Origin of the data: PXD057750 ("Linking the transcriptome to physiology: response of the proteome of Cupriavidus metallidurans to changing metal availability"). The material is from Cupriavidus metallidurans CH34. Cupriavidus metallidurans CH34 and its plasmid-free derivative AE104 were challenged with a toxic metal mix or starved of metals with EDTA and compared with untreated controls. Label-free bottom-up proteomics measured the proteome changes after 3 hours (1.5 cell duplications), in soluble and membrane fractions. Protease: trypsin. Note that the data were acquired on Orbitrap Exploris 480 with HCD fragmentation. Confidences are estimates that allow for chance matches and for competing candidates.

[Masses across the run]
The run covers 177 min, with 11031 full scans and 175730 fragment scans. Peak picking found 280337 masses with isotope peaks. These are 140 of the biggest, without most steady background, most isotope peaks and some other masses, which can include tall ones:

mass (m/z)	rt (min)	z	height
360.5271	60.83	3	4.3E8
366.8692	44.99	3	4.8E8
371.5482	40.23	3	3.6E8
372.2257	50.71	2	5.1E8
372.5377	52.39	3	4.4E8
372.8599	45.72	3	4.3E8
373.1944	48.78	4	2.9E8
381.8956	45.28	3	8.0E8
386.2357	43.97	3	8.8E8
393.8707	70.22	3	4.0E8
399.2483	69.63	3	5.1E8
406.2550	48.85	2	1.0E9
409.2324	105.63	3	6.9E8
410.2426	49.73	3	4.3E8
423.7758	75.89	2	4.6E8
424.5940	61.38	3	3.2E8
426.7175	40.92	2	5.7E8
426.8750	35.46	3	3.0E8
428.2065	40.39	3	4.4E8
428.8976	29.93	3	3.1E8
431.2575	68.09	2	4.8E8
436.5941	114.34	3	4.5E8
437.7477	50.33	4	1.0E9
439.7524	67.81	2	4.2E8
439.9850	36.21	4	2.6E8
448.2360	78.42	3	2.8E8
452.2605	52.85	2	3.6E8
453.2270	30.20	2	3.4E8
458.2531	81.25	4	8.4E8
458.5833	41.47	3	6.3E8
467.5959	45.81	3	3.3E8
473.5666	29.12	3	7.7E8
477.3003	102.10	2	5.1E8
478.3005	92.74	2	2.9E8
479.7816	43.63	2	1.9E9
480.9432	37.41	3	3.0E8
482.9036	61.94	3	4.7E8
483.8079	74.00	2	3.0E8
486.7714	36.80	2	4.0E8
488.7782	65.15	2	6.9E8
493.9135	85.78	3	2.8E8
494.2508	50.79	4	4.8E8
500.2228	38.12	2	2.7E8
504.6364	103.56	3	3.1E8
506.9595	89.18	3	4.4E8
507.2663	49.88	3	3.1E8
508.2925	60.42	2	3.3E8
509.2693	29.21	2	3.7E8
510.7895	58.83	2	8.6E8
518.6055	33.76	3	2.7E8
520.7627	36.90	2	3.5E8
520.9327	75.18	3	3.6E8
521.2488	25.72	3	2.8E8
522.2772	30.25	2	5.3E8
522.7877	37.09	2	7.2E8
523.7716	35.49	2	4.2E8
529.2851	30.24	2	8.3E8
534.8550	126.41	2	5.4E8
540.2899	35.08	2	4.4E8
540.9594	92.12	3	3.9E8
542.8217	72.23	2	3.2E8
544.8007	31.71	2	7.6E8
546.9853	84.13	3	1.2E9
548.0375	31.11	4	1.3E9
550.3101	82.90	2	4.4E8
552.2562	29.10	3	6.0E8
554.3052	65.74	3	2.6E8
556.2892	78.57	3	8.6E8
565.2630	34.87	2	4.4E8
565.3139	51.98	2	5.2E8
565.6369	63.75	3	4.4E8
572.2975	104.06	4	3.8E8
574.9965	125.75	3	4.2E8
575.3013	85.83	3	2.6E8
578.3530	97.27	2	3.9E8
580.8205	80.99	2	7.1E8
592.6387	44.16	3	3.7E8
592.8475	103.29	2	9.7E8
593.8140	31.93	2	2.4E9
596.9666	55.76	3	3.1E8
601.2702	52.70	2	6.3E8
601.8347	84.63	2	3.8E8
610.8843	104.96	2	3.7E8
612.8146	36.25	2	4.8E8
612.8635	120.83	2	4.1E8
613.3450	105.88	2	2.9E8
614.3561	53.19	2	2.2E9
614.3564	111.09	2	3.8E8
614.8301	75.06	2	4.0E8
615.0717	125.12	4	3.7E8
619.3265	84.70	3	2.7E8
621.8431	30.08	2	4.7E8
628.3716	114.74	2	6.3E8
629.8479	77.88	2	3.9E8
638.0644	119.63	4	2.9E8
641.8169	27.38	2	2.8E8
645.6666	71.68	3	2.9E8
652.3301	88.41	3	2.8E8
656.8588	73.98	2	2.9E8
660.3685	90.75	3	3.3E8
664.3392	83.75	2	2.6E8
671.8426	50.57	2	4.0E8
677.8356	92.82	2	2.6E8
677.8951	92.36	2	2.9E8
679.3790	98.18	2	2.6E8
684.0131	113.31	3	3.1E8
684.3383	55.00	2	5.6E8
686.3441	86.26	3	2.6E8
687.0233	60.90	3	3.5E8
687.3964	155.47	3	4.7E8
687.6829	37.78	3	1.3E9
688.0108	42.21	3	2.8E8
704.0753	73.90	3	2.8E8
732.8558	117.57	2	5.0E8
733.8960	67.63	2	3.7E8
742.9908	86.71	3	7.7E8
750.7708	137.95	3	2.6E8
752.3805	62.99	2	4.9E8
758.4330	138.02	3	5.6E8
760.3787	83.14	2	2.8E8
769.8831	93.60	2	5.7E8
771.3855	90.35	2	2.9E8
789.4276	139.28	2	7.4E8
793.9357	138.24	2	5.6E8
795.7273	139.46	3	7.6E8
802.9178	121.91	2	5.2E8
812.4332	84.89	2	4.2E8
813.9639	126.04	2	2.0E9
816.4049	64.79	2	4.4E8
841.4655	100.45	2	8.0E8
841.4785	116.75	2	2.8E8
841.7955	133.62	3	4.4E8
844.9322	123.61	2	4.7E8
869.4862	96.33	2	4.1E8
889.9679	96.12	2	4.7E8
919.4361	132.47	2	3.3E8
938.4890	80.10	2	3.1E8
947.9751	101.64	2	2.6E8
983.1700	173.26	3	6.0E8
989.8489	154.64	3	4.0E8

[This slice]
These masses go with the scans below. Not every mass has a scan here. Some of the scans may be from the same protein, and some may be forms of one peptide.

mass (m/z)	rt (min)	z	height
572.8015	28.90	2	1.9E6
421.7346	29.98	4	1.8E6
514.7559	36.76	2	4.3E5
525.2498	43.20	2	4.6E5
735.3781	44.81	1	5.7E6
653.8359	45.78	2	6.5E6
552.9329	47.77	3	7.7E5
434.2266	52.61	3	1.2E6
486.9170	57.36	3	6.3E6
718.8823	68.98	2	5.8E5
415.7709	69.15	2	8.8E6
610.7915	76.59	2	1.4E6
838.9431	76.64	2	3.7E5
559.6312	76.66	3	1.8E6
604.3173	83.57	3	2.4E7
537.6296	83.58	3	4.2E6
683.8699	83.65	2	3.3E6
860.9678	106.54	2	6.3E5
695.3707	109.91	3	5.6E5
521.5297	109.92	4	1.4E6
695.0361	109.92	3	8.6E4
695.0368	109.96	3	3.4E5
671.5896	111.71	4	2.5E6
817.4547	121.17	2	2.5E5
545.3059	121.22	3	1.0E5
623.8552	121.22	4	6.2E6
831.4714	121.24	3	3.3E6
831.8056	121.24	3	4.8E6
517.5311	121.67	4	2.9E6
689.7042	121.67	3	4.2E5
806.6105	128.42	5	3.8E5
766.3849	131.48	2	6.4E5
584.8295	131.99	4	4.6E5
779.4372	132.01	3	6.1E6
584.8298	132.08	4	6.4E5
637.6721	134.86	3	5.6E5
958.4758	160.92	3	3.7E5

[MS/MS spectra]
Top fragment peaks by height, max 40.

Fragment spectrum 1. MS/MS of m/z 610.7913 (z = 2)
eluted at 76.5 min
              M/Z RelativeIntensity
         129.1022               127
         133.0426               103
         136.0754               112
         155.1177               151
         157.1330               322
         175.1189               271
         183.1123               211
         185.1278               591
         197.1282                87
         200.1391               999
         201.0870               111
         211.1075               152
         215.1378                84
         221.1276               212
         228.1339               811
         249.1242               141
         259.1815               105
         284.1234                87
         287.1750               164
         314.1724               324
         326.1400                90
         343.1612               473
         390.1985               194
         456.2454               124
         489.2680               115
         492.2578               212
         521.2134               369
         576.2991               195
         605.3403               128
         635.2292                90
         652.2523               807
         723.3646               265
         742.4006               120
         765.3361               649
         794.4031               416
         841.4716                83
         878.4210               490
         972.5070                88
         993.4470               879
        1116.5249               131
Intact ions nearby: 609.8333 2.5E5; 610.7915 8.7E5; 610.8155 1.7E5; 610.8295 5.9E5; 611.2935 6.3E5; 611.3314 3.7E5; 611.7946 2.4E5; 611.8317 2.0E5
Hits:
- NLDLIMGC(cam)ER [firm, 99%]
From: Septum site-determining protein MinD (minD, Q1LSF6)
Marked peaks: 200.1391 = a(2); 993.4470 = y(8); 228.1339 = b(2); 652.2523 = y(5); 765.3361 = y(6); 878.4210 = y(7); 343.1612 = b(3); 521.2134 = y(4); 175.1189 = y(1); 211.1075 = b(2)-NH3; 456.2454 = b(4); 133.0426 = imm C(cam); 635.2292 = y(5)-NH3
Probable co-eluting peptide: LAEIAFSVNEK (2+, m/z 610.83): 185.1278 = b(2); 314.1724 = b(3); 390.1985 = y(3); 489.2680 = y(4); 576.2991 = y(5); 723.3646 = y(6); 794.4031 = y(7)

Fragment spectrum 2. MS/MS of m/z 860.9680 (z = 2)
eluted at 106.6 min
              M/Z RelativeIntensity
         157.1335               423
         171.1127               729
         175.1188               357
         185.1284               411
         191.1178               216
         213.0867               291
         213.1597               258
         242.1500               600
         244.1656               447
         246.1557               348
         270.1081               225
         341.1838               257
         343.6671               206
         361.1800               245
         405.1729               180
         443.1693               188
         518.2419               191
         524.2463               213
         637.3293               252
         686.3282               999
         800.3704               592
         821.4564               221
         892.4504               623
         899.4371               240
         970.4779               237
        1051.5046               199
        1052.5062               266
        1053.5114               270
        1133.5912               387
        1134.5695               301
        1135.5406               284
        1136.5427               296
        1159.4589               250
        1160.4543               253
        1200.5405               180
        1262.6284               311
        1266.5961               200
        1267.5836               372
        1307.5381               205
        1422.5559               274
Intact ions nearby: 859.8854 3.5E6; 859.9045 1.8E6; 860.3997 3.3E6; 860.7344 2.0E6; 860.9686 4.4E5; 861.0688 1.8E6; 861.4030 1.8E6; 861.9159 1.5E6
Hits:
- VIFVEGALPGETVAYR [good, 90%]
From: 23S rRNA (uracil(1939)-C(5))-methyltransferase RlmD (rlmD, Q1LLI5)
Marked peaks: 892.4504 = y(8); 1133.5912 = y(11); 175.1188 = y(1); 1262.6284 = y(12); 213.1597 = b(2)

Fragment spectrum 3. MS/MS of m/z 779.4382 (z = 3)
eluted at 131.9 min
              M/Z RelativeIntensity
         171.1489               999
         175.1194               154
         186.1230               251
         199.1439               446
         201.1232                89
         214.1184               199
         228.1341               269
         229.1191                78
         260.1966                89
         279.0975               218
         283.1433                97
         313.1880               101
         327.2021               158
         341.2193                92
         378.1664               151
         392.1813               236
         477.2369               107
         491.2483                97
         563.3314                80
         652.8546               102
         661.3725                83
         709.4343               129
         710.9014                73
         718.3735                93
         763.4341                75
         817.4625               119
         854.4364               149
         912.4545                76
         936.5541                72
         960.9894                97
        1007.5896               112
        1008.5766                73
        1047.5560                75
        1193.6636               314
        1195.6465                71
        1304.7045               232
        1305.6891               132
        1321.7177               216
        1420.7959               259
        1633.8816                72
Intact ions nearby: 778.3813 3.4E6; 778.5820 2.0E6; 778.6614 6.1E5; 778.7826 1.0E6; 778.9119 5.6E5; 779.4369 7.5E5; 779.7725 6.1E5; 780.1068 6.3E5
Hits:
- VVYDLINVVQGEANLHQALIK [firm, 99%]
From: Septum site-determining protein MinD (minD, Q1LSF6)
Marked peaks: 171.1489 = a(2); 199.1439 = b(2); 1193.6636 = y(11); 228.1341 = internal-IN; 1420.7959 = y(13); 186.1230 = internal-NV-CO; 392.1813 = internal-YDL; 1304.7045 = y(12)-NH3; 279.0975 = internal-YD; 1321.7177 = y(12); 214.1184 = internal-NV; 327.2021 = internal-INV; 378.1664 = internal-VYD; 709.4343 = y(6); 817.4625 = y(15)++; 1007.5896 = y(9); 477.2369 = b(4); 652.8546 = y(12)-NH3++; 313.1880 = internal-NVV; 491.2483 = internal-VYDL; 341.2193 = internal-LIN; 201.1232 = internal-DL-CO; 260.1966 = y(2); 661.3725 = y(12)++; 229.1191 = internal-DL; 710.9014 = y(13)++; 936.5541 = y(8); 1633.8816 = y(15)

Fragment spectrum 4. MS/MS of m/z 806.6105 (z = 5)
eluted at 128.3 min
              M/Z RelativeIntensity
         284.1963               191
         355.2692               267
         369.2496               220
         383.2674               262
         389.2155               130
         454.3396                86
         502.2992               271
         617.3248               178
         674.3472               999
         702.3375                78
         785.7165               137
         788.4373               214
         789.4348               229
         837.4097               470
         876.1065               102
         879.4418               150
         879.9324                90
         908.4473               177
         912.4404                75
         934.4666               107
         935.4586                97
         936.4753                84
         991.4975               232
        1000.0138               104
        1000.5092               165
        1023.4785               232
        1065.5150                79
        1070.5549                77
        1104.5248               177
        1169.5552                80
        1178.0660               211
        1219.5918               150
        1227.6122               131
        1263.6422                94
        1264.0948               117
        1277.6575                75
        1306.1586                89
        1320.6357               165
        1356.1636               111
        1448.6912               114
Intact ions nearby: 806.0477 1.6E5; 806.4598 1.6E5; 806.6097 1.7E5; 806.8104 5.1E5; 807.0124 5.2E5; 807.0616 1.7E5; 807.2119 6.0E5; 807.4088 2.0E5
Hits:
- LIGVVPESEAVLHASNQGTPAIHLEGTDVADAYGDIVDR [good, 90%]
From: Septum site-determining protein MinD (minD, Q1LSF6)
Marked peaks: 674.3472 = y(6); 837.4097 = y(7); 502.2992 = y(4); 355.2692 = a(4); 383.2674 = b(4); 1023.4785 = y(9); 369.2496 = internal-IGVV; 284.1963 = b(3); 617.3248 = y(5); 908.4473 = y(8); 389.2155 = y(3); 1264.0948 = y(24)++

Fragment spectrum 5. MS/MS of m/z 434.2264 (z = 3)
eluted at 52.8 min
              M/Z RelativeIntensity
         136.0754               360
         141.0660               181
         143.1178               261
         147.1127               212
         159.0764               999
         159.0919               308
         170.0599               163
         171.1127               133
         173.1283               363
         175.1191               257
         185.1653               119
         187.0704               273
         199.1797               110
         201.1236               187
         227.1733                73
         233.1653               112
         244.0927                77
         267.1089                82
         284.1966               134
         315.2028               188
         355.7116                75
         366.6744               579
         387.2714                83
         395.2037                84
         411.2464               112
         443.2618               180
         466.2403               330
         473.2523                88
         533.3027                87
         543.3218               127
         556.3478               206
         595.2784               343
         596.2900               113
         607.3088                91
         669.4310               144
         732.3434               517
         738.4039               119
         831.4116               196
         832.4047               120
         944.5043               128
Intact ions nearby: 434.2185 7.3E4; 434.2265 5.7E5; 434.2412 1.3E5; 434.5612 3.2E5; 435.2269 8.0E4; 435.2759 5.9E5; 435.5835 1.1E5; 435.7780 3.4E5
Hits:
- DAGLLVHEAGYR [firm, 99%]
From: 23S rRNA (uracil(1939)-C(5))-methyltransferase RlmD (rlmD, Q1LLI5)
Marked peaks: 159.0764 = a(2); 366.6744 = y(6)++; 732.3434 = y(6); 136.0754 = imm Y; 595.2784 = y(5); 466.2403 = y(4); 187.0704 = b(2); 143.1178 = internal-GL-CO; 175.1191 = y(1); 831.4116 = y(7); 284.1966 = internal-GLL; 171.1127 = internal-GL; 199.1797 = internal-LL-CO; 395.2037 = y(3); 267.1089 = internal-HE; 244.0927 = b(3); 227.1733 = internal-LL

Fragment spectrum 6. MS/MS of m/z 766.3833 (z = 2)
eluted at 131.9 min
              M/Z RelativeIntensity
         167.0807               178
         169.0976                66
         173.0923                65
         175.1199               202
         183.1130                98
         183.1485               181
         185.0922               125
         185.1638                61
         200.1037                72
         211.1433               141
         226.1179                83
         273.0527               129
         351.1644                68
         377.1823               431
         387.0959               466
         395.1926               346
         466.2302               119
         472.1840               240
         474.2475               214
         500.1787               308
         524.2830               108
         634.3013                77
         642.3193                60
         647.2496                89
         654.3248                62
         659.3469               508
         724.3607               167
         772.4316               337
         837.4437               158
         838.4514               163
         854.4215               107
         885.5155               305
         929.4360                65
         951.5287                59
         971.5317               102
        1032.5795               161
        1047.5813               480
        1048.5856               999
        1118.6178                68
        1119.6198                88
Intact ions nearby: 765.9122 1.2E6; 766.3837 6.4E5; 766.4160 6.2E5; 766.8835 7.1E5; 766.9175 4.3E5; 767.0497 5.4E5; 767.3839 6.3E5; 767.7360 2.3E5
Hits:
- C(pyrocam)ENLFILPASQTR [fair, 75%]
- none of these [speculative, 25%]
From: Septum site-determining protein MinD (minD, Q1LSF6), if the peptide is right
Marked peaks: 659.3469 = y(6); 387.0959 = b(3); 772.4316 = y(7); 500.1787 = b(4); 885.5155 = y(8); 472.1840 = a(4); 175.1199 = y(1); 1032.5795 = y(9); 273.0527 = b(2); 647.2496 = b(5); 642.3193 = y(6)-NH3

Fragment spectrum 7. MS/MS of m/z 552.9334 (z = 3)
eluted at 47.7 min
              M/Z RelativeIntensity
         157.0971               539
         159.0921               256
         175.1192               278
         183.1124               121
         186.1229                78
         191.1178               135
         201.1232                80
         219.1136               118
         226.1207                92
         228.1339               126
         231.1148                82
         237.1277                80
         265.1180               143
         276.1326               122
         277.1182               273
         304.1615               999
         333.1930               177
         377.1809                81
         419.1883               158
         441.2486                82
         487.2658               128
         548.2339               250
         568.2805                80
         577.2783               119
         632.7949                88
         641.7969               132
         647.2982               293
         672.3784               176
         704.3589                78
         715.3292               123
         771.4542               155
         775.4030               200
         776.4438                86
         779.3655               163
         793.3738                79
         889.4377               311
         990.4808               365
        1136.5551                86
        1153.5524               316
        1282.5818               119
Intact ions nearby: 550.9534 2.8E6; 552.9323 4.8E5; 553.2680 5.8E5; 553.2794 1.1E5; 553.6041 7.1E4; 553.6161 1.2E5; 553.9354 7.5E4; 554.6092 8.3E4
Hits:
- VGAFEYTNKVEDER [firm, 99%]
From: Uncharacterized protein (Rmet_2160, Q1LLD7)
Marked peaks: 304.1615 = y(2); 157.0971 = b(2); 990.4808 = y(8); 1153.5524 = y(9); 889.4377 = y(7); 647.2982 = y(5); 175.1192 = y(1); 277.1182 = internal-FE; 548.2339 = y(4); 775.4030 = y(6); 779.3655 = y(13)++; 419.1883 = y(3); 265.1180 = internal-YT; 191.1178 = internal-AF-CO; 641.7969 = y(10)++; 228.1339 = b(3); 715.3292 = y(11)++; 276.1326 = internal-GAF; 1282.5818 = y(10); 577.2783 = y(9)++; 219.1136 = internal-AF; 632.7949 = y(10)-H2O++; 568.2805 = y(9)-H2O++

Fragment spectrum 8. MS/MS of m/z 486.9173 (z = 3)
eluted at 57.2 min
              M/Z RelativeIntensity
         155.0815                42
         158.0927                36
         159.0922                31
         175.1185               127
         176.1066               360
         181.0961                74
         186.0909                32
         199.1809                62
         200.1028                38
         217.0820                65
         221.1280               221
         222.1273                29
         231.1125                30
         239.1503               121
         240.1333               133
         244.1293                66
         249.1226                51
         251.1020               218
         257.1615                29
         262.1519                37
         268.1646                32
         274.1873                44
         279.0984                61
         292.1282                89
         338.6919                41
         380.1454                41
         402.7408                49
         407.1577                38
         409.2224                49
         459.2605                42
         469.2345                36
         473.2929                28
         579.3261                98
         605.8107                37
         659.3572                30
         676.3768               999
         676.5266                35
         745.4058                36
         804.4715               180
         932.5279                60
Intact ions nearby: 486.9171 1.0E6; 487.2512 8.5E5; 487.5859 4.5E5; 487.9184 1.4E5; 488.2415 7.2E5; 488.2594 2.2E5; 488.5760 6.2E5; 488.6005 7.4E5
Hits:
- FTDYQKPGLFSR [firm, 99%]
From: Septum site-determining protein MinD (minD, Q1LSF6)
Marked peaks: 676.3768 = y(6); 221.1280 = a(2); 251.1020 = internal-DY-CO; 804.4715 = y(7); 175.1185 = y(1); 579.3261 = y(5); 292.1282 = internal-YQ; 217.0820 = internal-TD; 279.0984 = internal-DY; 932.5279 = y(8); 249.1226 = b(2); 402.7408 = y(7)++; 409.2224 = y(3); 155.0815 = internal-PG; 380.1454 = internal-TDY; 338.6919 = y(6)++; 407.1577 = internal-DYQ; 262.1519 = y(2); 605.8107 = y(10)++; 158.0927 = y(1)-NH3; 268.1646 = internal-PGL; 231.1125 = b(2)-H2O; 659.3572 = y(6)-NH3; 257.1615 = internal-QK

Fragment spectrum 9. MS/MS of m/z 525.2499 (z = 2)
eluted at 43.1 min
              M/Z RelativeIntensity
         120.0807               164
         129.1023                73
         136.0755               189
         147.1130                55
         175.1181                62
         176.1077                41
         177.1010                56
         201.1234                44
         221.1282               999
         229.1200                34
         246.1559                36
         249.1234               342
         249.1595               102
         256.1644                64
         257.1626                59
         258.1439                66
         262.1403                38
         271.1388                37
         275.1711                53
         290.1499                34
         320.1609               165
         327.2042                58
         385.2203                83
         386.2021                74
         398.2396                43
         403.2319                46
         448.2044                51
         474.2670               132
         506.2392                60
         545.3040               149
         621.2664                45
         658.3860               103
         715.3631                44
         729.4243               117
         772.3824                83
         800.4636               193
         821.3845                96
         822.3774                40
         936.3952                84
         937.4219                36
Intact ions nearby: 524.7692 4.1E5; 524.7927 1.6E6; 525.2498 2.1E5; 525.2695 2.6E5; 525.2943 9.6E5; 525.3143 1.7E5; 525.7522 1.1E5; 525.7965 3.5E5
Hits:
- IDSLDMEAR [good, 90%]
From: 23S rRNA (uracil(1939)-C(5))-methyltransferase RlmD (rlmD, Q1LLI5)
Marked peaks: 821.3845 = y(7); 936.3952 = y(8); 175.1181 = y(1); 506.2392 = y(4); 621.2664 = y(5); 201.1234 = a(2); 246.1559 = y(2); 229.1200 = b(2)
Probable co-eluting peptide: TFAALAAQQK (2+, m/z 524.79): 147.1130 = y(1); 249.1234 = b(2); 275.1711 = y(2); 320.1609 = b(3); 403.2319 = y(3); 474.2670 = y(4); 545.3040 = y(5); 658.3860 = y(6); 729.4243 = y(7); 800.4636 = y(8)

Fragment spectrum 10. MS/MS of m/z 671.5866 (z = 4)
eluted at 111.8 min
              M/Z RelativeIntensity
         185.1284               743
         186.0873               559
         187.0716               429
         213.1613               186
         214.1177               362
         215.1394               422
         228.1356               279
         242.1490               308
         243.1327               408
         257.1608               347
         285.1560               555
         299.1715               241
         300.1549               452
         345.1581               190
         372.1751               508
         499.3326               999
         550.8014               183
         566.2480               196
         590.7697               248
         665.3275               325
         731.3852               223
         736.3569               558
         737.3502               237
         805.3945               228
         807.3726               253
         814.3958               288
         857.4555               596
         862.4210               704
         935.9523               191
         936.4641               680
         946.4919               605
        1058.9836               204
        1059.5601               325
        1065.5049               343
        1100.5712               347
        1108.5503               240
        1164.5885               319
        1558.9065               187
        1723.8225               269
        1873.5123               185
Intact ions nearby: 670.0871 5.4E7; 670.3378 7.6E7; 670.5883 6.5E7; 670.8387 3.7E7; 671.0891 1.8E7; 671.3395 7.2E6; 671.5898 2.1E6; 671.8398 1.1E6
Hits:
- LAGAGVVNMFPHTSHVESIAVFERD [good, 90%]
From: 23S rRNA (uracil(1939)-C(5))-methyltransferase RlmD (rlmD, Q1LLI5)
Marked peaks: 185.1284 = b(2); 862.4210 = y(15)++; 936.4641 = y(8); 186.0873 = internal-GAG; 736.3569 = y(6); 285.1560 = internal-GAGV; 1065.5049 = y(9); 1059.5601 = b(21)++; 665.3275 = y(5); 1164.5885 = y(10); 242.1490 = b(3); 1723.8225 = y(15); 805.3945 = y(14)-NH3++; 566.2480 = y(4); 935.9523 = y(16)++; 345.1581 = internal-VNM

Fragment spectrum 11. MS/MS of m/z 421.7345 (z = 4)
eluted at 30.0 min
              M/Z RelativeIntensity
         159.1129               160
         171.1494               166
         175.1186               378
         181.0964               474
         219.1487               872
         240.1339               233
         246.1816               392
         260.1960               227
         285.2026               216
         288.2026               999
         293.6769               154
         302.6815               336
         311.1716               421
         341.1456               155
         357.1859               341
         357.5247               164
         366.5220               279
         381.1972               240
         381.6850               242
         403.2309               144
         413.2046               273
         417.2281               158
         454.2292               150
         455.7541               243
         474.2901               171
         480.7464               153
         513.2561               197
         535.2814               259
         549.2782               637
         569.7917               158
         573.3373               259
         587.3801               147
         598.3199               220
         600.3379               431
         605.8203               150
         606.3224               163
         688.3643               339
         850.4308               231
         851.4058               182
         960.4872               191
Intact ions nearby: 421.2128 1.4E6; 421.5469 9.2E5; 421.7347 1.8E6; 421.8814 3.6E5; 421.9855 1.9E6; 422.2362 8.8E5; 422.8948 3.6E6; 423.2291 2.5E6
Hits:
- RKPSYEQAHLVEVK [good, 90%]
From: 23S rRNA (uracil(1939)-C(5))-methyltransferase RlmD (rlmD, Q1LLI5)
Marked peaks: 549.2782 = b(9)++; 246.1816 = y(2); 366.5220 = b(9)+++; 381.1972 = b(6)++; 285.2026 = b(2); 960.4872 = b(8); 474.2901 = y(4); 606.3224 = b(10)++ isotope; 417.2281 = precursor-H2O++++; 480.7464 = b(8)++; 605.8203 = b(10)++; 587.3801 = y(5)

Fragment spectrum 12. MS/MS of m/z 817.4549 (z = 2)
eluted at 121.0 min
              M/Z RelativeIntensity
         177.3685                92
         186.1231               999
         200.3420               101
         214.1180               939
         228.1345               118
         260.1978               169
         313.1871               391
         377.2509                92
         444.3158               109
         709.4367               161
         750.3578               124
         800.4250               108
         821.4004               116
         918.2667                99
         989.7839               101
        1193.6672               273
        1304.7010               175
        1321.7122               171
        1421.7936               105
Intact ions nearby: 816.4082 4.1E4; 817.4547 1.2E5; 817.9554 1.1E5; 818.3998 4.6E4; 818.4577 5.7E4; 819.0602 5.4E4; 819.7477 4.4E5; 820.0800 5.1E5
Relative to scan 3, the neutral mass is about 702.40 Da lighter. Recurring here: that scan's y(2), y(6), y(11) and y(12).
Hits:
- NVVQGEANLHQALIK [good, 90%]
From: Septum site-determining protein MinD (minD, Q1LSF6)
Marked peaks: 186.1231 = a(2); 214.1180 = b(2); 313.1871 = b(3); 1193.6672 = y(11); 1304.7010 = y(12)-NH3; 1321.7122 = y(12); 260.1978 = y(2); 709.4367 = y(6); 228.1345 = internal-VQ; 444.3158 = y(4)

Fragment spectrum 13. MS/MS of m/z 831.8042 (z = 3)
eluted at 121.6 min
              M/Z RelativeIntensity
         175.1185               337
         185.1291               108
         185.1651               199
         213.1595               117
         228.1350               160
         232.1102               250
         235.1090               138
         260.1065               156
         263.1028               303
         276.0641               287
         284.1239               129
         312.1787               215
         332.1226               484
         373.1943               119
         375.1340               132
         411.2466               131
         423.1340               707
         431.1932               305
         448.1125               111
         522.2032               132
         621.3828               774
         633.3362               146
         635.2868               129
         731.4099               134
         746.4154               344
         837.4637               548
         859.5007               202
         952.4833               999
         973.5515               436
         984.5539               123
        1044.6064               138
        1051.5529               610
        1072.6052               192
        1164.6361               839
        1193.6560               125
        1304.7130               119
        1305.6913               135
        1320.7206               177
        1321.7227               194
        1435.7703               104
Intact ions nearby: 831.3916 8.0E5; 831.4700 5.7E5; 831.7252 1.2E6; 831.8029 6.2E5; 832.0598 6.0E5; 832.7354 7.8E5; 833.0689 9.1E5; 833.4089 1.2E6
Hits:
- RVVYDLINVVQGEANLHQALIK with an M+1 precursor [good, 90%]
From: Septum site-determining protein MinD (minD, Q1LSF6)
Marked peaks: 1164.6361 = b(21)-H2O++; 1051.5529 = b(19)-H2O++; 973.5515 = b(8); 746.4154 = b(6); 859.5007 = b(7); 1321.7227 = y(12); 1072.6052 = b(9); 633.3362 = b(5); 1193.6560 = y(11); 1304.7130 = y(12)-NH3

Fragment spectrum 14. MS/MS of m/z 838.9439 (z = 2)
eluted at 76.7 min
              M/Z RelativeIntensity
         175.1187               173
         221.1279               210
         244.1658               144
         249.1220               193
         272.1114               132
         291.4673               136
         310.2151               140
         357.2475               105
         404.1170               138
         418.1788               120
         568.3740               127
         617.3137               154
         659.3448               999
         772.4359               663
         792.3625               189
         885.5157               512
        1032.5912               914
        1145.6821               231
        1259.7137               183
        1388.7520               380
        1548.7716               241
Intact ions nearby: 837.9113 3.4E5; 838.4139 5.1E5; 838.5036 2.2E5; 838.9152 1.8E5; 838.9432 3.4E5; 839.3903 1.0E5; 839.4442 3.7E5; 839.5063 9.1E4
Hits:
- KC(cam)ENLFILPASQTR [firm, 99%]
From: Septum site-determining protein MinD (minD, Q1LSF6)
Marked peaks: 659.3448 = y(6); 1032.5912 = y(9); 772.4359 = y(7); 885.5157 = y(8); 1388.7520 = y(12); 1548.7716 = y(13); 1145.6821 = y(10); 792.3625 = b(6); 1259.7137 = y(11); 175.1187 = y(1); 272.1114 = b(2)-NH3; 418.1788 = b(3)

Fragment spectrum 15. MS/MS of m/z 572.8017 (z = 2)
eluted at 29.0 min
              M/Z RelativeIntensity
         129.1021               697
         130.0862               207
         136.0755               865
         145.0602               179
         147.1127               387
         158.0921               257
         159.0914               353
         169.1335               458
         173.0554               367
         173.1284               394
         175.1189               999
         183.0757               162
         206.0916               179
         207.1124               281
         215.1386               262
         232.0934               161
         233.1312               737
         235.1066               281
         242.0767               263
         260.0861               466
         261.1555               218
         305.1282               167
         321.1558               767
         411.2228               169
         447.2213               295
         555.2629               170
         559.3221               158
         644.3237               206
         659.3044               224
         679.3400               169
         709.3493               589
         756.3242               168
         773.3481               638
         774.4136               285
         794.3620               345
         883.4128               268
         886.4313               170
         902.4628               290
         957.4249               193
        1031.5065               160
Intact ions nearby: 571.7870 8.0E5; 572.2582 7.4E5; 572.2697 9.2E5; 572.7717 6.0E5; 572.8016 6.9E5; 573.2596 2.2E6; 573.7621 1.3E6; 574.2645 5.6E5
Hits:
- IEQSQLEAAR [firm, 99%]
From: Uncharacterized protein (Rmet_2160, Q1LLD7)
Marked peaks: 175.1189 = y(1); 902.4628 = y(8); 774.4136 = y(7); 215.1386 = a(2); 158.0921 = y(1)-NH3; 1031.5065 = y(9); 559.3221 = y(5)
Probable co-eluting peptide: DGSINTM(ox)YTK (2+, m/z 573.26): 147.1127 = y(1); 173.0554 = b(2); 260.0861 = b(3); 411.2228 = y(3); 659.3044 = y(5); 773.3481 = y(6); 886.4313 = y(7)

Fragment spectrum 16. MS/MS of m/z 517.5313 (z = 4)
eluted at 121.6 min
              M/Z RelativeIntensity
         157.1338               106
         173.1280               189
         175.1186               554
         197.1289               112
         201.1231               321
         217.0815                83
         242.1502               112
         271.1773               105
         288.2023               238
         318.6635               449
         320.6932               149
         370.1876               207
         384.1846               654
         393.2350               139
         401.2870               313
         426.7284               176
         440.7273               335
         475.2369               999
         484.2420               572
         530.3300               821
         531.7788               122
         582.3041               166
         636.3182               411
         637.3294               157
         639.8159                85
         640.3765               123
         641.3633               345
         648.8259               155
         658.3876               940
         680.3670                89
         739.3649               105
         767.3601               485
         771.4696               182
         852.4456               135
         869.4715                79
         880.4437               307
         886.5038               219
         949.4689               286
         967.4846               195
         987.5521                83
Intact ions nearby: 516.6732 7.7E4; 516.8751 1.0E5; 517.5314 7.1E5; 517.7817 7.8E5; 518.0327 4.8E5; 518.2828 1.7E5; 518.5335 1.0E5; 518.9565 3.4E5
Hits:
- RVHGGEMLSLTDIQEILR [firm, 99%]
From: Septum site-determining protein MinD (minD, Q1LSF6)
Marked peaks: 475.2369 = b(9)-H2O++; 658.3876 = y(5); 530.3300 = y(4); 384.1846 = b(7)++; 484.2420 = b(9)++; 175.1186 = y(1); 767.3601 = b(7); 318.6635 = b(6)++; 636.3182 = b(6); 641.3633 = y(5)-NH3; 440.7273 = b(8)++; 201.1231 = internal-LS; 401.2870 = y(3); 880.4437 = b(8); 949.4689 = b(9)-H2O; 288.2023 = y(2); 886.5038 = y(7); 967.4846 = b(9); 173.1280 = internal-LS-CO; 771.4696 = y(6); 582.3041 = b(11)-H2O++; 648.8259 = b(12)++; 320.6932 = y(5)-H2O++; 393.2350 = b(3); 852.4456 = a(8); 640.3765 = y(5)-H2O; 531.7788 = b(10)-H2O++; 242.1502 = internal-IQ; 271.1773 = y(2)-NH3; 739.3649 = a(7); 639.8159 = b(12)-H2O++; 217.0815 = internal-TD; 987.5521 = y(8); 869.4715 = y(7)-NH3

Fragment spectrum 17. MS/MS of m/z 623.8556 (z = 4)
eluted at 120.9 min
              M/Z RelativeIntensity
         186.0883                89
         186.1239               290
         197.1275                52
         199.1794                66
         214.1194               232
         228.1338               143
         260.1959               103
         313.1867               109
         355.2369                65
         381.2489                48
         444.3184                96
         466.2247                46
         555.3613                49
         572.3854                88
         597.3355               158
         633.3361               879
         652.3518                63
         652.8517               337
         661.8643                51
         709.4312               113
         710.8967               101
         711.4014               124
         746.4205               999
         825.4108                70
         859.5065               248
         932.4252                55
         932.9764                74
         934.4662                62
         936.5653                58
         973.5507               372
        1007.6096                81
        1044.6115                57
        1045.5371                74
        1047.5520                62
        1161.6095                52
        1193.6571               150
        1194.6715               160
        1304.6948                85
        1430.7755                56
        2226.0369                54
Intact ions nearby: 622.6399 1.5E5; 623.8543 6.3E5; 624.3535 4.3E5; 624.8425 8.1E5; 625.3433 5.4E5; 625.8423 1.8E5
Relative to scan 3, the neutral mass is about 156.10 Da heavier. Recurring here: that scan's y(2), y(6), y(8), y(9), y(11) and y(13)++. Shifted by that mass: that scan's b(4) to 633.3361 (b(5) here).
Hits:
- RVVYDLINVVQGEANLHQALIK [firm, 99%]
From: Septum site-determining protein MinD (minD, Q1LSF6)
Marked peaks: 746.4205 = b(6); 633.3361 = b(5); 973.5507 = b(8); 652.8517 = y(12)-NH3++; 186.1239 = internal-NV-CO; 859.5065 = b(7); 214.1194 = internal-NV; 597.3355 = y(11)++; 1193.6571 = y(11); 228.1338 = internal-IN; 711.4014 = y(13)++ isotope; 709.4312 = y(6); 313.1867 = internal-NVV; 260.1959 = y(2); 710.8967 = y(13)++; 444.3184 = y(4); 186.0883 = internal-QG; 572.3854 = y(5); 1304.6948 = y(12)-NH3; 1007.6096 = y(9); 652.3518 = y(12)-H2O++; 936.5653 = y(8)

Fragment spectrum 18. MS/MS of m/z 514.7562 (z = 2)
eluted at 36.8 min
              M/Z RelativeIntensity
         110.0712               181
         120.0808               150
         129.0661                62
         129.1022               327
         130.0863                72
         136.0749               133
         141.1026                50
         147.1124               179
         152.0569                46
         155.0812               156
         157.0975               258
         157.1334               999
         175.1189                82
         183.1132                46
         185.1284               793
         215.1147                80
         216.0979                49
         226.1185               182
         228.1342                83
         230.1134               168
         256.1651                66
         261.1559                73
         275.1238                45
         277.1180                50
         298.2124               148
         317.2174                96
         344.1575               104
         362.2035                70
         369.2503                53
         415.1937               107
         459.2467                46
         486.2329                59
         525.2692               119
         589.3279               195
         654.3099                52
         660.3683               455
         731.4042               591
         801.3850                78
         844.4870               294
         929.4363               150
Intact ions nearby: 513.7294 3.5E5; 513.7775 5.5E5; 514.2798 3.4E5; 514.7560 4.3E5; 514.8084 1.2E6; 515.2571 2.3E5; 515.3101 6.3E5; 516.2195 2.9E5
Against scan 7, the neutral mass is about 628.28 Da lighter. Shared peaks include scan 7's b(2) and b(3). Moved by the same mass: that scan's y(7) to 261.1559 (y(2) here), y(8) to 362.2035 (y(3) here), y(9) to 525.2692 (y(4) here), y(10) to 654.3099 (y(5) here).
Hits:
- VGAFEYTNK [firm, 99%]
From: Uncharacterized protein (Rmet_2160, Q1LLD7)
Marked peaks: 129.1022 = a(2); 157.0975 = b(2); 147.1124 = y(1); 120.0808 = imm F; 929.4363 = y(8); 136.0749 = imm Y; 525.2692 = y(4); 228.1342 = b(3); 801.3850 = y(6); 261.1559 = y(2); 130.0863 = y(1)-NH3; 362.2035 = y(3); 486.2329 = b(5)-H2O; 654.3099 = y(5)
Probable co-eluting peptide: AIIAAGSQAVK (2+, m/z 514.81): 185.1284 = b(2); 298.2124 = b(3); 317.2174 = y(3); 369.2503 = b(4); 589.3279 = y(6); 660.3683 = y(7); 731.4042 = y(8); 844.4870 = y(9)

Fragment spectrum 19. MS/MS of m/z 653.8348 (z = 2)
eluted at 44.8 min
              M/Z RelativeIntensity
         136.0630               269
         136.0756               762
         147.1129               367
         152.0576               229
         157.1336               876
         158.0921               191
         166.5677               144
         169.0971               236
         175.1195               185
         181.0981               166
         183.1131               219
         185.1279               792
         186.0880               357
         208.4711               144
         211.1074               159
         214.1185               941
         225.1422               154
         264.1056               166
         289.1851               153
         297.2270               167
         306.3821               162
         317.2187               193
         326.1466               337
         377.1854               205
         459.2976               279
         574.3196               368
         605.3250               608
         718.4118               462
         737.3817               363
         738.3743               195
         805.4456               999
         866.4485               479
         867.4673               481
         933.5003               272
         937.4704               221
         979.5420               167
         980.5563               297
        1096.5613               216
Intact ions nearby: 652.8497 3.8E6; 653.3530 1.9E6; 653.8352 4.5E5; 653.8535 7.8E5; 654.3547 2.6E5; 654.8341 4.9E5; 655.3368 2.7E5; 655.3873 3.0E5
Hits:
- ALANAEYN(deam)GLAAK [firm, 98%]
From: 23S rRNA (uracil(1939)-C(5))-methyltransferase RlmD (rlmD, Q1LLI5)
Marked peaks: 157.1336 = a(2); 185.1279 = b(2); 136.0756 = imm Y; 574.3196 = y(6); 147.1129 = y(1); 737.3817 = y(7); 459.2976 = y(5); 937.4704 = y(9); 289.1851 = y(3)

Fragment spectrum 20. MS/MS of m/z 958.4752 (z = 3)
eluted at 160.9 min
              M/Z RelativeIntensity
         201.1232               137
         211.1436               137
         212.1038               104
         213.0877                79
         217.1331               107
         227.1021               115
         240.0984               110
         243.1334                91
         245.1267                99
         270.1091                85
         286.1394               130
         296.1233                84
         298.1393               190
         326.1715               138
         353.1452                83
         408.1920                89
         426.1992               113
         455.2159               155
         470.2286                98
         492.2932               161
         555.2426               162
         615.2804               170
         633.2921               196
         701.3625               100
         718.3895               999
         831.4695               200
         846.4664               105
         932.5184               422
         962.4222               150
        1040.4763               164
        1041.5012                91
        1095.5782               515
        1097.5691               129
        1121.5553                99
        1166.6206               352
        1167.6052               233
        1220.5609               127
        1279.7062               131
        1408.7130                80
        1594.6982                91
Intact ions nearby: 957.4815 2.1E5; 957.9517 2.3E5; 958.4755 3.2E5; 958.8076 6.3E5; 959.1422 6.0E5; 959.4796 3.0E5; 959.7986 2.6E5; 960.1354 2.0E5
Hits:
- GPDTVYPFYPAEQELAYTLPEFGIR [firm, 99%]
From: 23S rRNA (uracil(1939)-C(5))-methyltransferase RlmD (rlmD, Q1LLI5)
Marked peaks: 718.3895 = y(6); 1095.5782 = y(9); 932.5184 = y(8); 1166.6206 = y(10); 831.4695 = y(7); 633.2921 = b(6); 298.1393 = internal-PAE; 615.2804 = b(6)-H2O; 1040.4763 = b(9); 555.2426 = internal-PAEQE; 492.2932 = y(4); 211.1436 = internal-LP; 201.1232 = internal-TV; 1279.7062 = y(11); 227.1021 = internal-PE; 426.1992 = internal-PAEQ; 217.1331 = internal-PF-CO; 701.3625 = y(6)-NH3; 245.1267 = internal-PF; 470.2286 = b(5); 1594.6982 = b(14); 243.1334 = internal-EL; 408.1920 = internal-YPF; 270.1091 = b(3); 353.1452 = b(4)-H2O; 1408.7130 = y(24)++; 213.0877 = internal-PD

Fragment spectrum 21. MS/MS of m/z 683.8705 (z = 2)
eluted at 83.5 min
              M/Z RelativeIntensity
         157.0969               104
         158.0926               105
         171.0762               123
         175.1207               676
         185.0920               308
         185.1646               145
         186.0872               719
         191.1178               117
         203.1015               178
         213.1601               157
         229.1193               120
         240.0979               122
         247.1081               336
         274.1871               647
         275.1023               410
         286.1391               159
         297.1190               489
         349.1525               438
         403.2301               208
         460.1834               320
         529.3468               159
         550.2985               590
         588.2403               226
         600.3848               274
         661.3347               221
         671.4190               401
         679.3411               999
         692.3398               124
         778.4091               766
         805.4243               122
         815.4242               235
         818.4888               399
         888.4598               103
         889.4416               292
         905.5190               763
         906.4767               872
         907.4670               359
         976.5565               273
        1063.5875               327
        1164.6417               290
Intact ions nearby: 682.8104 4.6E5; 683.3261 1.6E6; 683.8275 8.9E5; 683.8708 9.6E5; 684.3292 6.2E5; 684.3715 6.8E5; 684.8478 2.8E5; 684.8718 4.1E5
Hits:
- TTTSASFAAGLALR [firm, 99%]
From: Septum site-determining protein MinD (minD, Q1LSF6)
Marked peaks: 905.5190 = y(9); 175.1207 = y(1); 671.4190 = y(7); 818.4888 = y(8); 1063.5875 = y(11); 185.0920 = b(2)-H2O; 1164.6417 = y(12); 600.3848 = y(6); 976.5565 = y(10); 203.1015 = b(2); 286.1391 = b(3)-H2O; 529.3468 = y(5); 158.0926 = y(1)-NH3

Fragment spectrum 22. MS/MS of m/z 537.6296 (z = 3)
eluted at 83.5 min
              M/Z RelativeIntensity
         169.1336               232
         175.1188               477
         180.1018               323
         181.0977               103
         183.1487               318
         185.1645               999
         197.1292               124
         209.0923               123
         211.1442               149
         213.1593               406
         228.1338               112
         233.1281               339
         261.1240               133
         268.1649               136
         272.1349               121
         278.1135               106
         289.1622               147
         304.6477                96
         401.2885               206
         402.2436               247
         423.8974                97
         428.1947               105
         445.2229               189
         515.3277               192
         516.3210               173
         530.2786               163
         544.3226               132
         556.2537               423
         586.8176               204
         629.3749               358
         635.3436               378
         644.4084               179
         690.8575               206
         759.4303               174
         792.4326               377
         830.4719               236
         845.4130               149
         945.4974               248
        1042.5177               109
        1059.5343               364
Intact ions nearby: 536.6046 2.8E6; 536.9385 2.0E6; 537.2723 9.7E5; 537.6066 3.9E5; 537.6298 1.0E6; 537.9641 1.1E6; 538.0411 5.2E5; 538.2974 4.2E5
Hits:
- VLEPLNDADKDLLR [firm, 99%]
From: 23S rRNA (uracil(1939)-C(5))-methyltransferase RlmD (rlmD, Q1LLI5)
Marked peaks: 185.1645 = a(2); 175.1188 = y(1); 213.1593 = b(2); 635.3436 = y(11)++; 1059.5343 = y(9); 183.1487 = internal-PL-CO; 945.4974 = y(8); 830.4719 = y(7); 690.8575 = y(12)-H2O++; 401.2885 = y(3); 586.8176 = y(10)++; 644.4084 = y(5); 759.4303 = y(6); 530.2786 = y(9)++; 211.1442 = internal-PL; 228.1338 = internal-LN; 1042.5177 = y(9)-NH3; 423.8974 = y(11)+++

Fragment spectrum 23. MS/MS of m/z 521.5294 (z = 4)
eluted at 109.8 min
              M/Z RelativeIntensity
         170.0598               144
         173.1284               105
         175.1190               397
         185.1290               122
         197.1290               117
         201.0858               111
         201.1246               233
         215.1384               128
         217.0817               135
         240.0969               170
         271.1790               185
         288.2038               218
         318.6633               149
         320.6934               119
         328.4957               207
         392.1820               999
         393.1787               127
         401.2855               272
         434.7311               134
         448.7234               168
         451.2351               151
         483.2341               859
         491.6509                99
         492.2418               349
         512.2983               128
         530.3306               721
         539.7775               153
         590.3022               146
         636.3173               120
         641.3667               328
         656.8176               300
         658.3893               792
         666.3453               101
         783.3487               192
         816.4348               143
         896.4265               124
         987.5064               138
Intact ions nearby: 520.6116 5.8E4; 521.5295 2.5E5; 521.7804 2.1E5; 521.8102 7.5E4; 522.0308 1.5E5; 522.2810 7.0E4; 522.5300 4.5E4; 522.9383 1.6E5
Compared with scan 16, this peptide measures about 15.99 Da heavier. Shared peaks include scan 16's b(6), b(6)++, y(1), y(2), y(3), y(4) and y(5). Moved by the same mass, divided by the ion's charge: scan 16's b(7) to 783.3487, b(7)++ to 392.1820, b(8) to 896.4265, b(8)++ to 448.7234, b(9)++ to 492.2418.
Hits:
- RVHGGEM(ox)LSLTDIQEILR [firm, 99%]
From: Septum site-determining protein MinD (minD, Q1LSF6)
Marked peaks: 392.1820 = b(7)++; 483.2341 = b(9)-H2O++; 658.3893 = y(5); 530.3306 = y(4); 175.1190 = y(1); 492.2418 = b(9)++; 641.3667 = y(5)-NH3; 656.8176 = b(12)++; 401.2855 = y(3); 201.1246 = internal-LS; 288.2038 = y(2); 328.4957 = b(9)+++; 783.3487 = b(7); 271.1790 = y(2)-NH3; 448.7234 = b(8)++; 539.7775 = b(10)-H2O++; 318.6633 = b(6)++; 590.3022 = b(11)-H2O++; 217.0817 = internal-TD; 215.1384 = internal-LT; 896.4265 = b(8); 636.3173 = b(6); 320.6934 = y(5)-H2O++; 197.1290 = internal-LT-H2O; 173.1284 = internal-LS-CO

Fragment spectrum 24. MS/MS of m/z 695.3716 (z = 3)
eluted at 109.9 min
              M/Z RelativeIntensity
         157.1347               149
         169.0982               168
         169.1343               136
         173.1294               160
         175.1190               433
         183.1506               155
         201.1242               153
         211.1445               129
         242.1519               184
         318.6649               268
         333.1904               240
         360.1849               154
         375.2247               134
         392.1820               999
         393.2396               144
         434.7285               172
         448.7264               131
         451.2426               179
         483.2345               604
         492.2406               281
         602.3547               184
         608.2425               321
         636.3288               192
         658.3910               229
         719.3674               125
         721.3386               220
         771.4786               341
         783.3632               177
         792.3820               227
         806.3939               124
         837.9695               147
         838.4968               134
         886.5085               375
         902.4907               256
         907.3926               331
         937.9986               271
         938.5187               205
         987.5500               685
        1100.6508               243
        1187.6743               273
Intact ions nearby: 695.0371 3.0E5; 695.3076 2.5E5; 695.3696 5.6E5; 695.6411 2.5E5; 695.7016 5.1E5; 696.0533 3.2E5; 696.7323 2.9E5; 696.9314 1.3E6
Hits:
- RVHGGEM(ox)LSLTDIQEILR with an M+1 precursor [firm, 99%]
From: Septum site-determining protein MinD (minD, Q1LSF6)
Marked peaks: 392.1820 = b(7)++; 987.5500 = y(8); 483.2345 = b(9)-H2O++; 175.1190 = y(1); 886.5085 = y(7); 771.4786 = y(6); 492.2406 = b(9)++; 1187.6743 = y(10); 318.6649 = b(6)++; 1100.6508 = y(9); 658.3910 = y(5); 636.3288 = b(6); 242.1519 = internal-IQ; 783.3632 = b(7); 173.1294 = internal-LS-CO; 201.1242 = internal-LS; 393.2396 = b(3); 375.2247 = b(3)-H2O; 448.7264 = b(8)++; 719.3674 = b(7)-CH4SO

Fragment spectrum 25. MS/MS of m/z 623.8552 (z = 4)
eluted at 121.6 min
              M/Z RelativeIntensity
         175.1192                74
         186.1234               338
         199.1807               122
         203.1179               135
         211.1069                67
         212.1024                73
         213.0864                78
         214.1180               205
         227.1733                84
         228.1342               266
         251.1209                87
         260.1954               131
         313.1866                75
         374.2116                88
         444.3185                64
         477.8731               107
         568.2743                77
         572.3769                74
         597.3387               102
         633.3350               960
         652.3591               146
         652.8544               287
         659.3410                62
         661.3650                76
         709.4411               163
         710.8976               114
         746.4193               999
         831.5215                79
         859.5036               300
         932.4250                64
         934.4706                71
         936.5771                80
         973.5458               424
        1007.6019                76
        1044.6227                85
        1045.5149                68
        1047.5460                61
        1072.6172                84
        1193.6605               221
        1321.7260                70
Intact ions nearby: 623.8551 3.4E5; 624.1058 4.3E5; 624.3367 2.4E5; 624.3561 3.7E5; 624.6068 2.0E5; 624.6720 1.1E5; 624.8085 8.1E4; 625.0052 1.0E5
The same precursor as scan 17. Recurring here: that scan's y(2), y(4), y(5), y(6), y(9), y(11), y(11)++ and y(13)++.
Hits:
- RVVYDLINVVQGEANLHQALIK [firm, 99%]
From: Septum site-determining protein MinD (minD, Q1LSF6)
Marked peaks: 746.4193 = b(6); 633.3350 = b(5); 973.5458 = b(8); 186.1234 = internal-NV-CO; 859.5036 = b(7); 652.8544 = y(12)-NH3++; 228.1342 = internal-IN; 1193.6605 = y(11); 214.1180 = internal-NV; 709.4411 = y(6); 652.3591 = y(12)-H2O++; 260.1954 = y(2); 199.1807 = internal-LI-CO; 710.8976 = y(13)++; 597.3387 = y(11)++; 1044.6227 = a(9); 1072.6172 = b(9); 227.1733 = internal-LI; 661.3650 = y(12)++; 1007.6019 = y(9); 313.1866 = internal-NVV; 572.3769 = y(5); 1321.7260 = y(12); 444.3185 = y(4)

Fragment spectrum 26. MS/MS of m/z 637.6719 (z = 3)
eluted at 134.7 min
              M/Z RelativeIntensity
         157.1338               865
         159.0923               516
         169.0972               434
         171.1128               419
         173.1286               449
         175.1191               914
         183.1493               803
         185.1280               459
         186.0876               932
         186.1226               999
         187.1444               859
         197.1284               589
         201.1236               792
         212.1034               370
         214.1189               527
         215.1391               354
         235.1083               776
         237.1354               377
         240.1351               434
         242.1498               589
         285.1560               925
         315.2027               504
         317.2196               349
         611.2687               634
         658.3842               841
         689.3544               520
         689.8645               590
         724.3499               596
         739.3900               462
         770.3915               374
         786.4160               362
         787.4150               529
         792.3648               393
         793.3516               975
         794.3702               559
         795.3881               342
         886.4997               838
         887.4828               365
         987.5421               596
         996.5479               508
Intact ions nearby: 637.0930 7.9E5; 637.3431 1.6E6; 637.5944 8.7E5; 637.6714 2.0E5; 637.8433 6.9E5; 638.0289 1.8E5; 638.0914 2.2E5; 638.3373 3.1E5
Against scan 16, the neutral mass is about 156.10 Da lighter. Recurring here: that scan's y(1), y(5), y(7) and y(8). Shifted by that mass: that scan's b(3) to 237.1354 (b(2) here), b(7) to 611.2687 (b(6) here), b(8) to 724.3499 (b(7) here).
Hits:
- VHGGEMLSLTDIQEILR [good, 90%]
From: Septum site-determining protein MinD (minD, Q1LSF6)
Marked peaks: 793.3516 = b(8)-H2O; 175.1191 = y(1); 658.3842 = y(5); 886.4997 = y(7); 611.2687 = b(6); 987.5421 = y(8); 724.3499 = b(7); 237.1354 = b(2)

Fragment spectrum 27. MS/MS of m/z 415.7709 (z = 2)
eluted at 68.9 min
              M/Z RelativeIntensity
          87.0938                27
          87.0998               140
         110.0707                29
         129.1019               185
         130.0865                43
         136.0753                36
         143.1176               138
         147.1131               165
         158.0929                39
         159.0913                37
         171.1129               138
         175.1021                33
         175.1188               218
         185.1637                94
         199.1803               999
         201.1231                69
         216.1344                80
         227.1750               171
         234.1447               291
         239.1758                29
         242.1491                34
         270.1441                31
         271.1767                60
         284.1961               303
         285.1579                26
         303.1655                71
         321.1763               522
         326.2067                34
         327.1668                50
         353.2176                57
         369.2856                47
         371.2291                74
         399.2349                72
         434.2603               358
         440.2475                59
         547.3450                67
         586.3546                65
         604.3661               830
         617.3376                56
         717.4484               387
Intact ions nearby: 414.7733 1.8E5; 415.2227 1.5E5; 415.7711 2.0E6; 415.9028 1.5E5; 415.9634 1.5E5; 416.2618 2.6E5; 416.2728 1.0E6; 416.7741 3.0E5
Hits:
- ILGILSSK [firm, 99%]
From: Septum site-determining protein MinD (minD, Q1LSF6)
Marked peaks: 199.1803 = a(2); 604.3661 = y(6); 321.1763 = y(3); 717.4484 = y(7); 434.2603 = y(4); 284.1961 = b(3); 234.1447 = y(2); 129.1019 = y(1)-H2O; 227.1750 = b(2); 147.1131 = y(1); 143.1176 = internal-LG-CO; 171.1129 = internal-LG; 216.1344 = y(2)-H2O; 371.2291 = internal-GILS; 303.1655 = y(3)-H2O; 201.1231 = internal-LS; 547.3450 = y(5); 586.3546 = y(6)-H2O; 130.0865 = y(1)-NH3

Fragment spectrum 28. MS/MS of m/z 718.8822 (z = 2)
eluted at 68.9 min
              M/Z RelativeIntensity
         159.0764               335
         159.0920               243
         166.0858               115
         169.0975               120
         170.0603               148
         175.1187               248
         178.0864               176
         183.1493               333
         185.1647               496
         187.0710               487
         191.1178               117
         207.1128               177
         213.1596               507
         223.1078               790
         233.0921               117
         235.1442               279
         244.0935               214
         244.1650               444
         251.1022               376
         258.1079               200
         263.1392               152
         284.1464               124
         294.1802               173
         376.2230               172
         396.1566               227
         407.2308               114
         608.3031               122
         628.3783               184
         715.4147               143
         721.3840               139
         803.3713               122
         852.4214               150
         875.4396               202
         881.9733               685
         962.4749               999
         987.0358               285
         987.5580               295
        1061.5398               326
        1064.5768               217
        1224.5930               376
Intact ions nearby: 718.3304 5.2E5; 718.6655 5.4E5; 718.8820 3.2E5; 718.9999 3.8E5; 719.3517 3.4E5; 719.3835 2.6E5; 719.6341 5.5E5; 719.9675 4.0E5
Hits:
- IVYVSC(cam)SPATLAR [firm, 99%]
From: 23S rRNA (uracil(1939)-C(5))-methyltransferase RlmD (rlmD, Q1LLI5)
Marked peaks: 962.4749 = y(9); 213.1596 = b(2); 185.1647 = a(2); 1224.5930 = y(11); 1061.5398 = y(10); 175.1187 = y(1); 875.4396 = y(8); 628.3783 = y(6); 376.2230 = b(3); 715.4147 = y(7)

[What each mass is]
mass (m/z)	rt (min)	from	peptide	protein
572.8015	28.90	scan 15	IEQSQLEAAR	Uncharacterized protein (Q1LLD7)
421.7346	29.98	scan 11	RKPSYEQAHLVEVK	rlmD
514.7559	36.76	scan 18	VGAFEYTNK	Uncharacterized protein (Q1LLD7)
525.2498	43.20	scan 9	IDSLDMEAR	rlmD
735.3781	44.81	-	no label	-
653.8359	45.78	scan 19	ALANAEYN(deam)GLAAK	rlmD
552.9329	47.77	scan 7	VGAFEYTNKVEDER	Uncharacterized protein (Q1LLD7)
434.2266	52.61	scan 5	DAGLLVHEAGYR	rlmD
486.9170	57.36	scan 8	FTDYQKPGLFSR	minD
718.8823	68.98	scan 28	IVYVSC(cam)SPATLAR	rlmD
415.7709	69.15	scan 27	ILGILSSK	minD
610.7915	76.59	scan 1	NLDLIMGC(cam)ER	minD
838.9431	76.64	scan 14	KC(cam)ENLFILPASQTR	minD
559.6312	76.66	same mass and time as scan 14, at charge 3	KC(cam)ENLFILPASQTR	minD
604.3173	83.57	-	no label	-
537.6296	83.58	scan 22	VLEPLNDADKDLLR	rlmD
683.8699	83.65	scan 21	TTTSASFAAGLALR	minD
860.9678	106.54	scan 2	VIFVEGALPGETVAYR	rlmD
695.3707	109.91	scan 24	RVHGGEM(ox)LSLTDIQEILR with an M+1 precursor	minD
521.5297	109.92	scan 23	RVHGGEM(ox)LSLTDIQEILR	minD
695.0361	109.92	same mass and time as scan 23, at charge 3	RVHGGEM(ox)LSLTDIQEILR	minD
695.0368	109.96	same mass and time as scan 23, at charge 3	RVHGGEM(ox)LSLTDIQEILR	minD
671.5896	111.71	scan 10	LAGAGVVNMFPHTSHVESIAVFERD	rlmD
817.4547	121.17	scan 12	NVVQGEANLHQALIK	minD
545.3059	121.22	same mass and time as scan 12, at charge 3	NVVQGEANLHQALIK	minD
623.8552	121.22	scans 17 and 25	RVVYDLINVVQGEANLHQALIK	minD
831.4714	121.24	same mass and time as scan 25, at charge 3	RVVYDLINVVQGEANLHQALIK	minD
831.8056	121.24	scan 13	RVVYDLINVVQGEANLHQALIK with an M+1 precursor	minD
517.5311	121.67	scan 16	RVHGGEMLSLTDIQEILR	minD
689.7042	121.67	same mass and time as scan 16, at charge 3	RVHGGEMLSLTDIQEILR	minD
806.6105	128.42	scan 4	LIGVVPESEAVLHASNQGTPAIHLEGTDVADAYGDIVDR	minD
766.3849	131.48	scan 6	C(pyrocam)ENLFILPASQTR (uncertain)	minD, if the peptide is right
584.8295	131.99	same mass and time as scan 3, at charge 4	VVYDLINVVQGEANLHQALIK	minD
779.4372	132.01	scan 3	VVYDLINVVQGEANLHQALIK	minD
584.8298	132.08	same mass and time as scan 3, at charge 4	VVYDLINVVQGEANLHQALIK	minD
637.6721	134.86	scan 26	VHGGEMLSLTDIQEILR	minD
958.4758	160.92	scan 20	GPDTVYPFYPAEQELAYTLPEFGIR	rlmD

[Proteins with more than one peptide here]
- Scans 1, 3, 4, 8, 12, 13, 14, 16, 17, 21, 23, 24, 25, 26 and 27: 11 peptides of Septum site-determining protein MinD (minD, Q1LSF6). These scans cover residues 17-30, 45-76, 79-92, 156-163, 186-203, 206-244 and 254-265 of its 270 residues. Scan 6 may belong here too.
- Scans 2, 5, 9, 10, 11, 19, 20, 22 and 28: 9 peptides of 23S rRNA (uracil(1939)-C(5))-methyltransferase RlmD (rlmD, Q1LLI5). These scans cover residues 28-36, 51-66, 70-83, 227-240, 256-280, 349-361 and 417-466 of its 466 residues.
- Scans 7, 15 and 18: 3 peptides of Uncharacterized protein (Rmet_2160, Q1LLD7). These scans cover residues 129-142 and 163-172 of its 210 residues.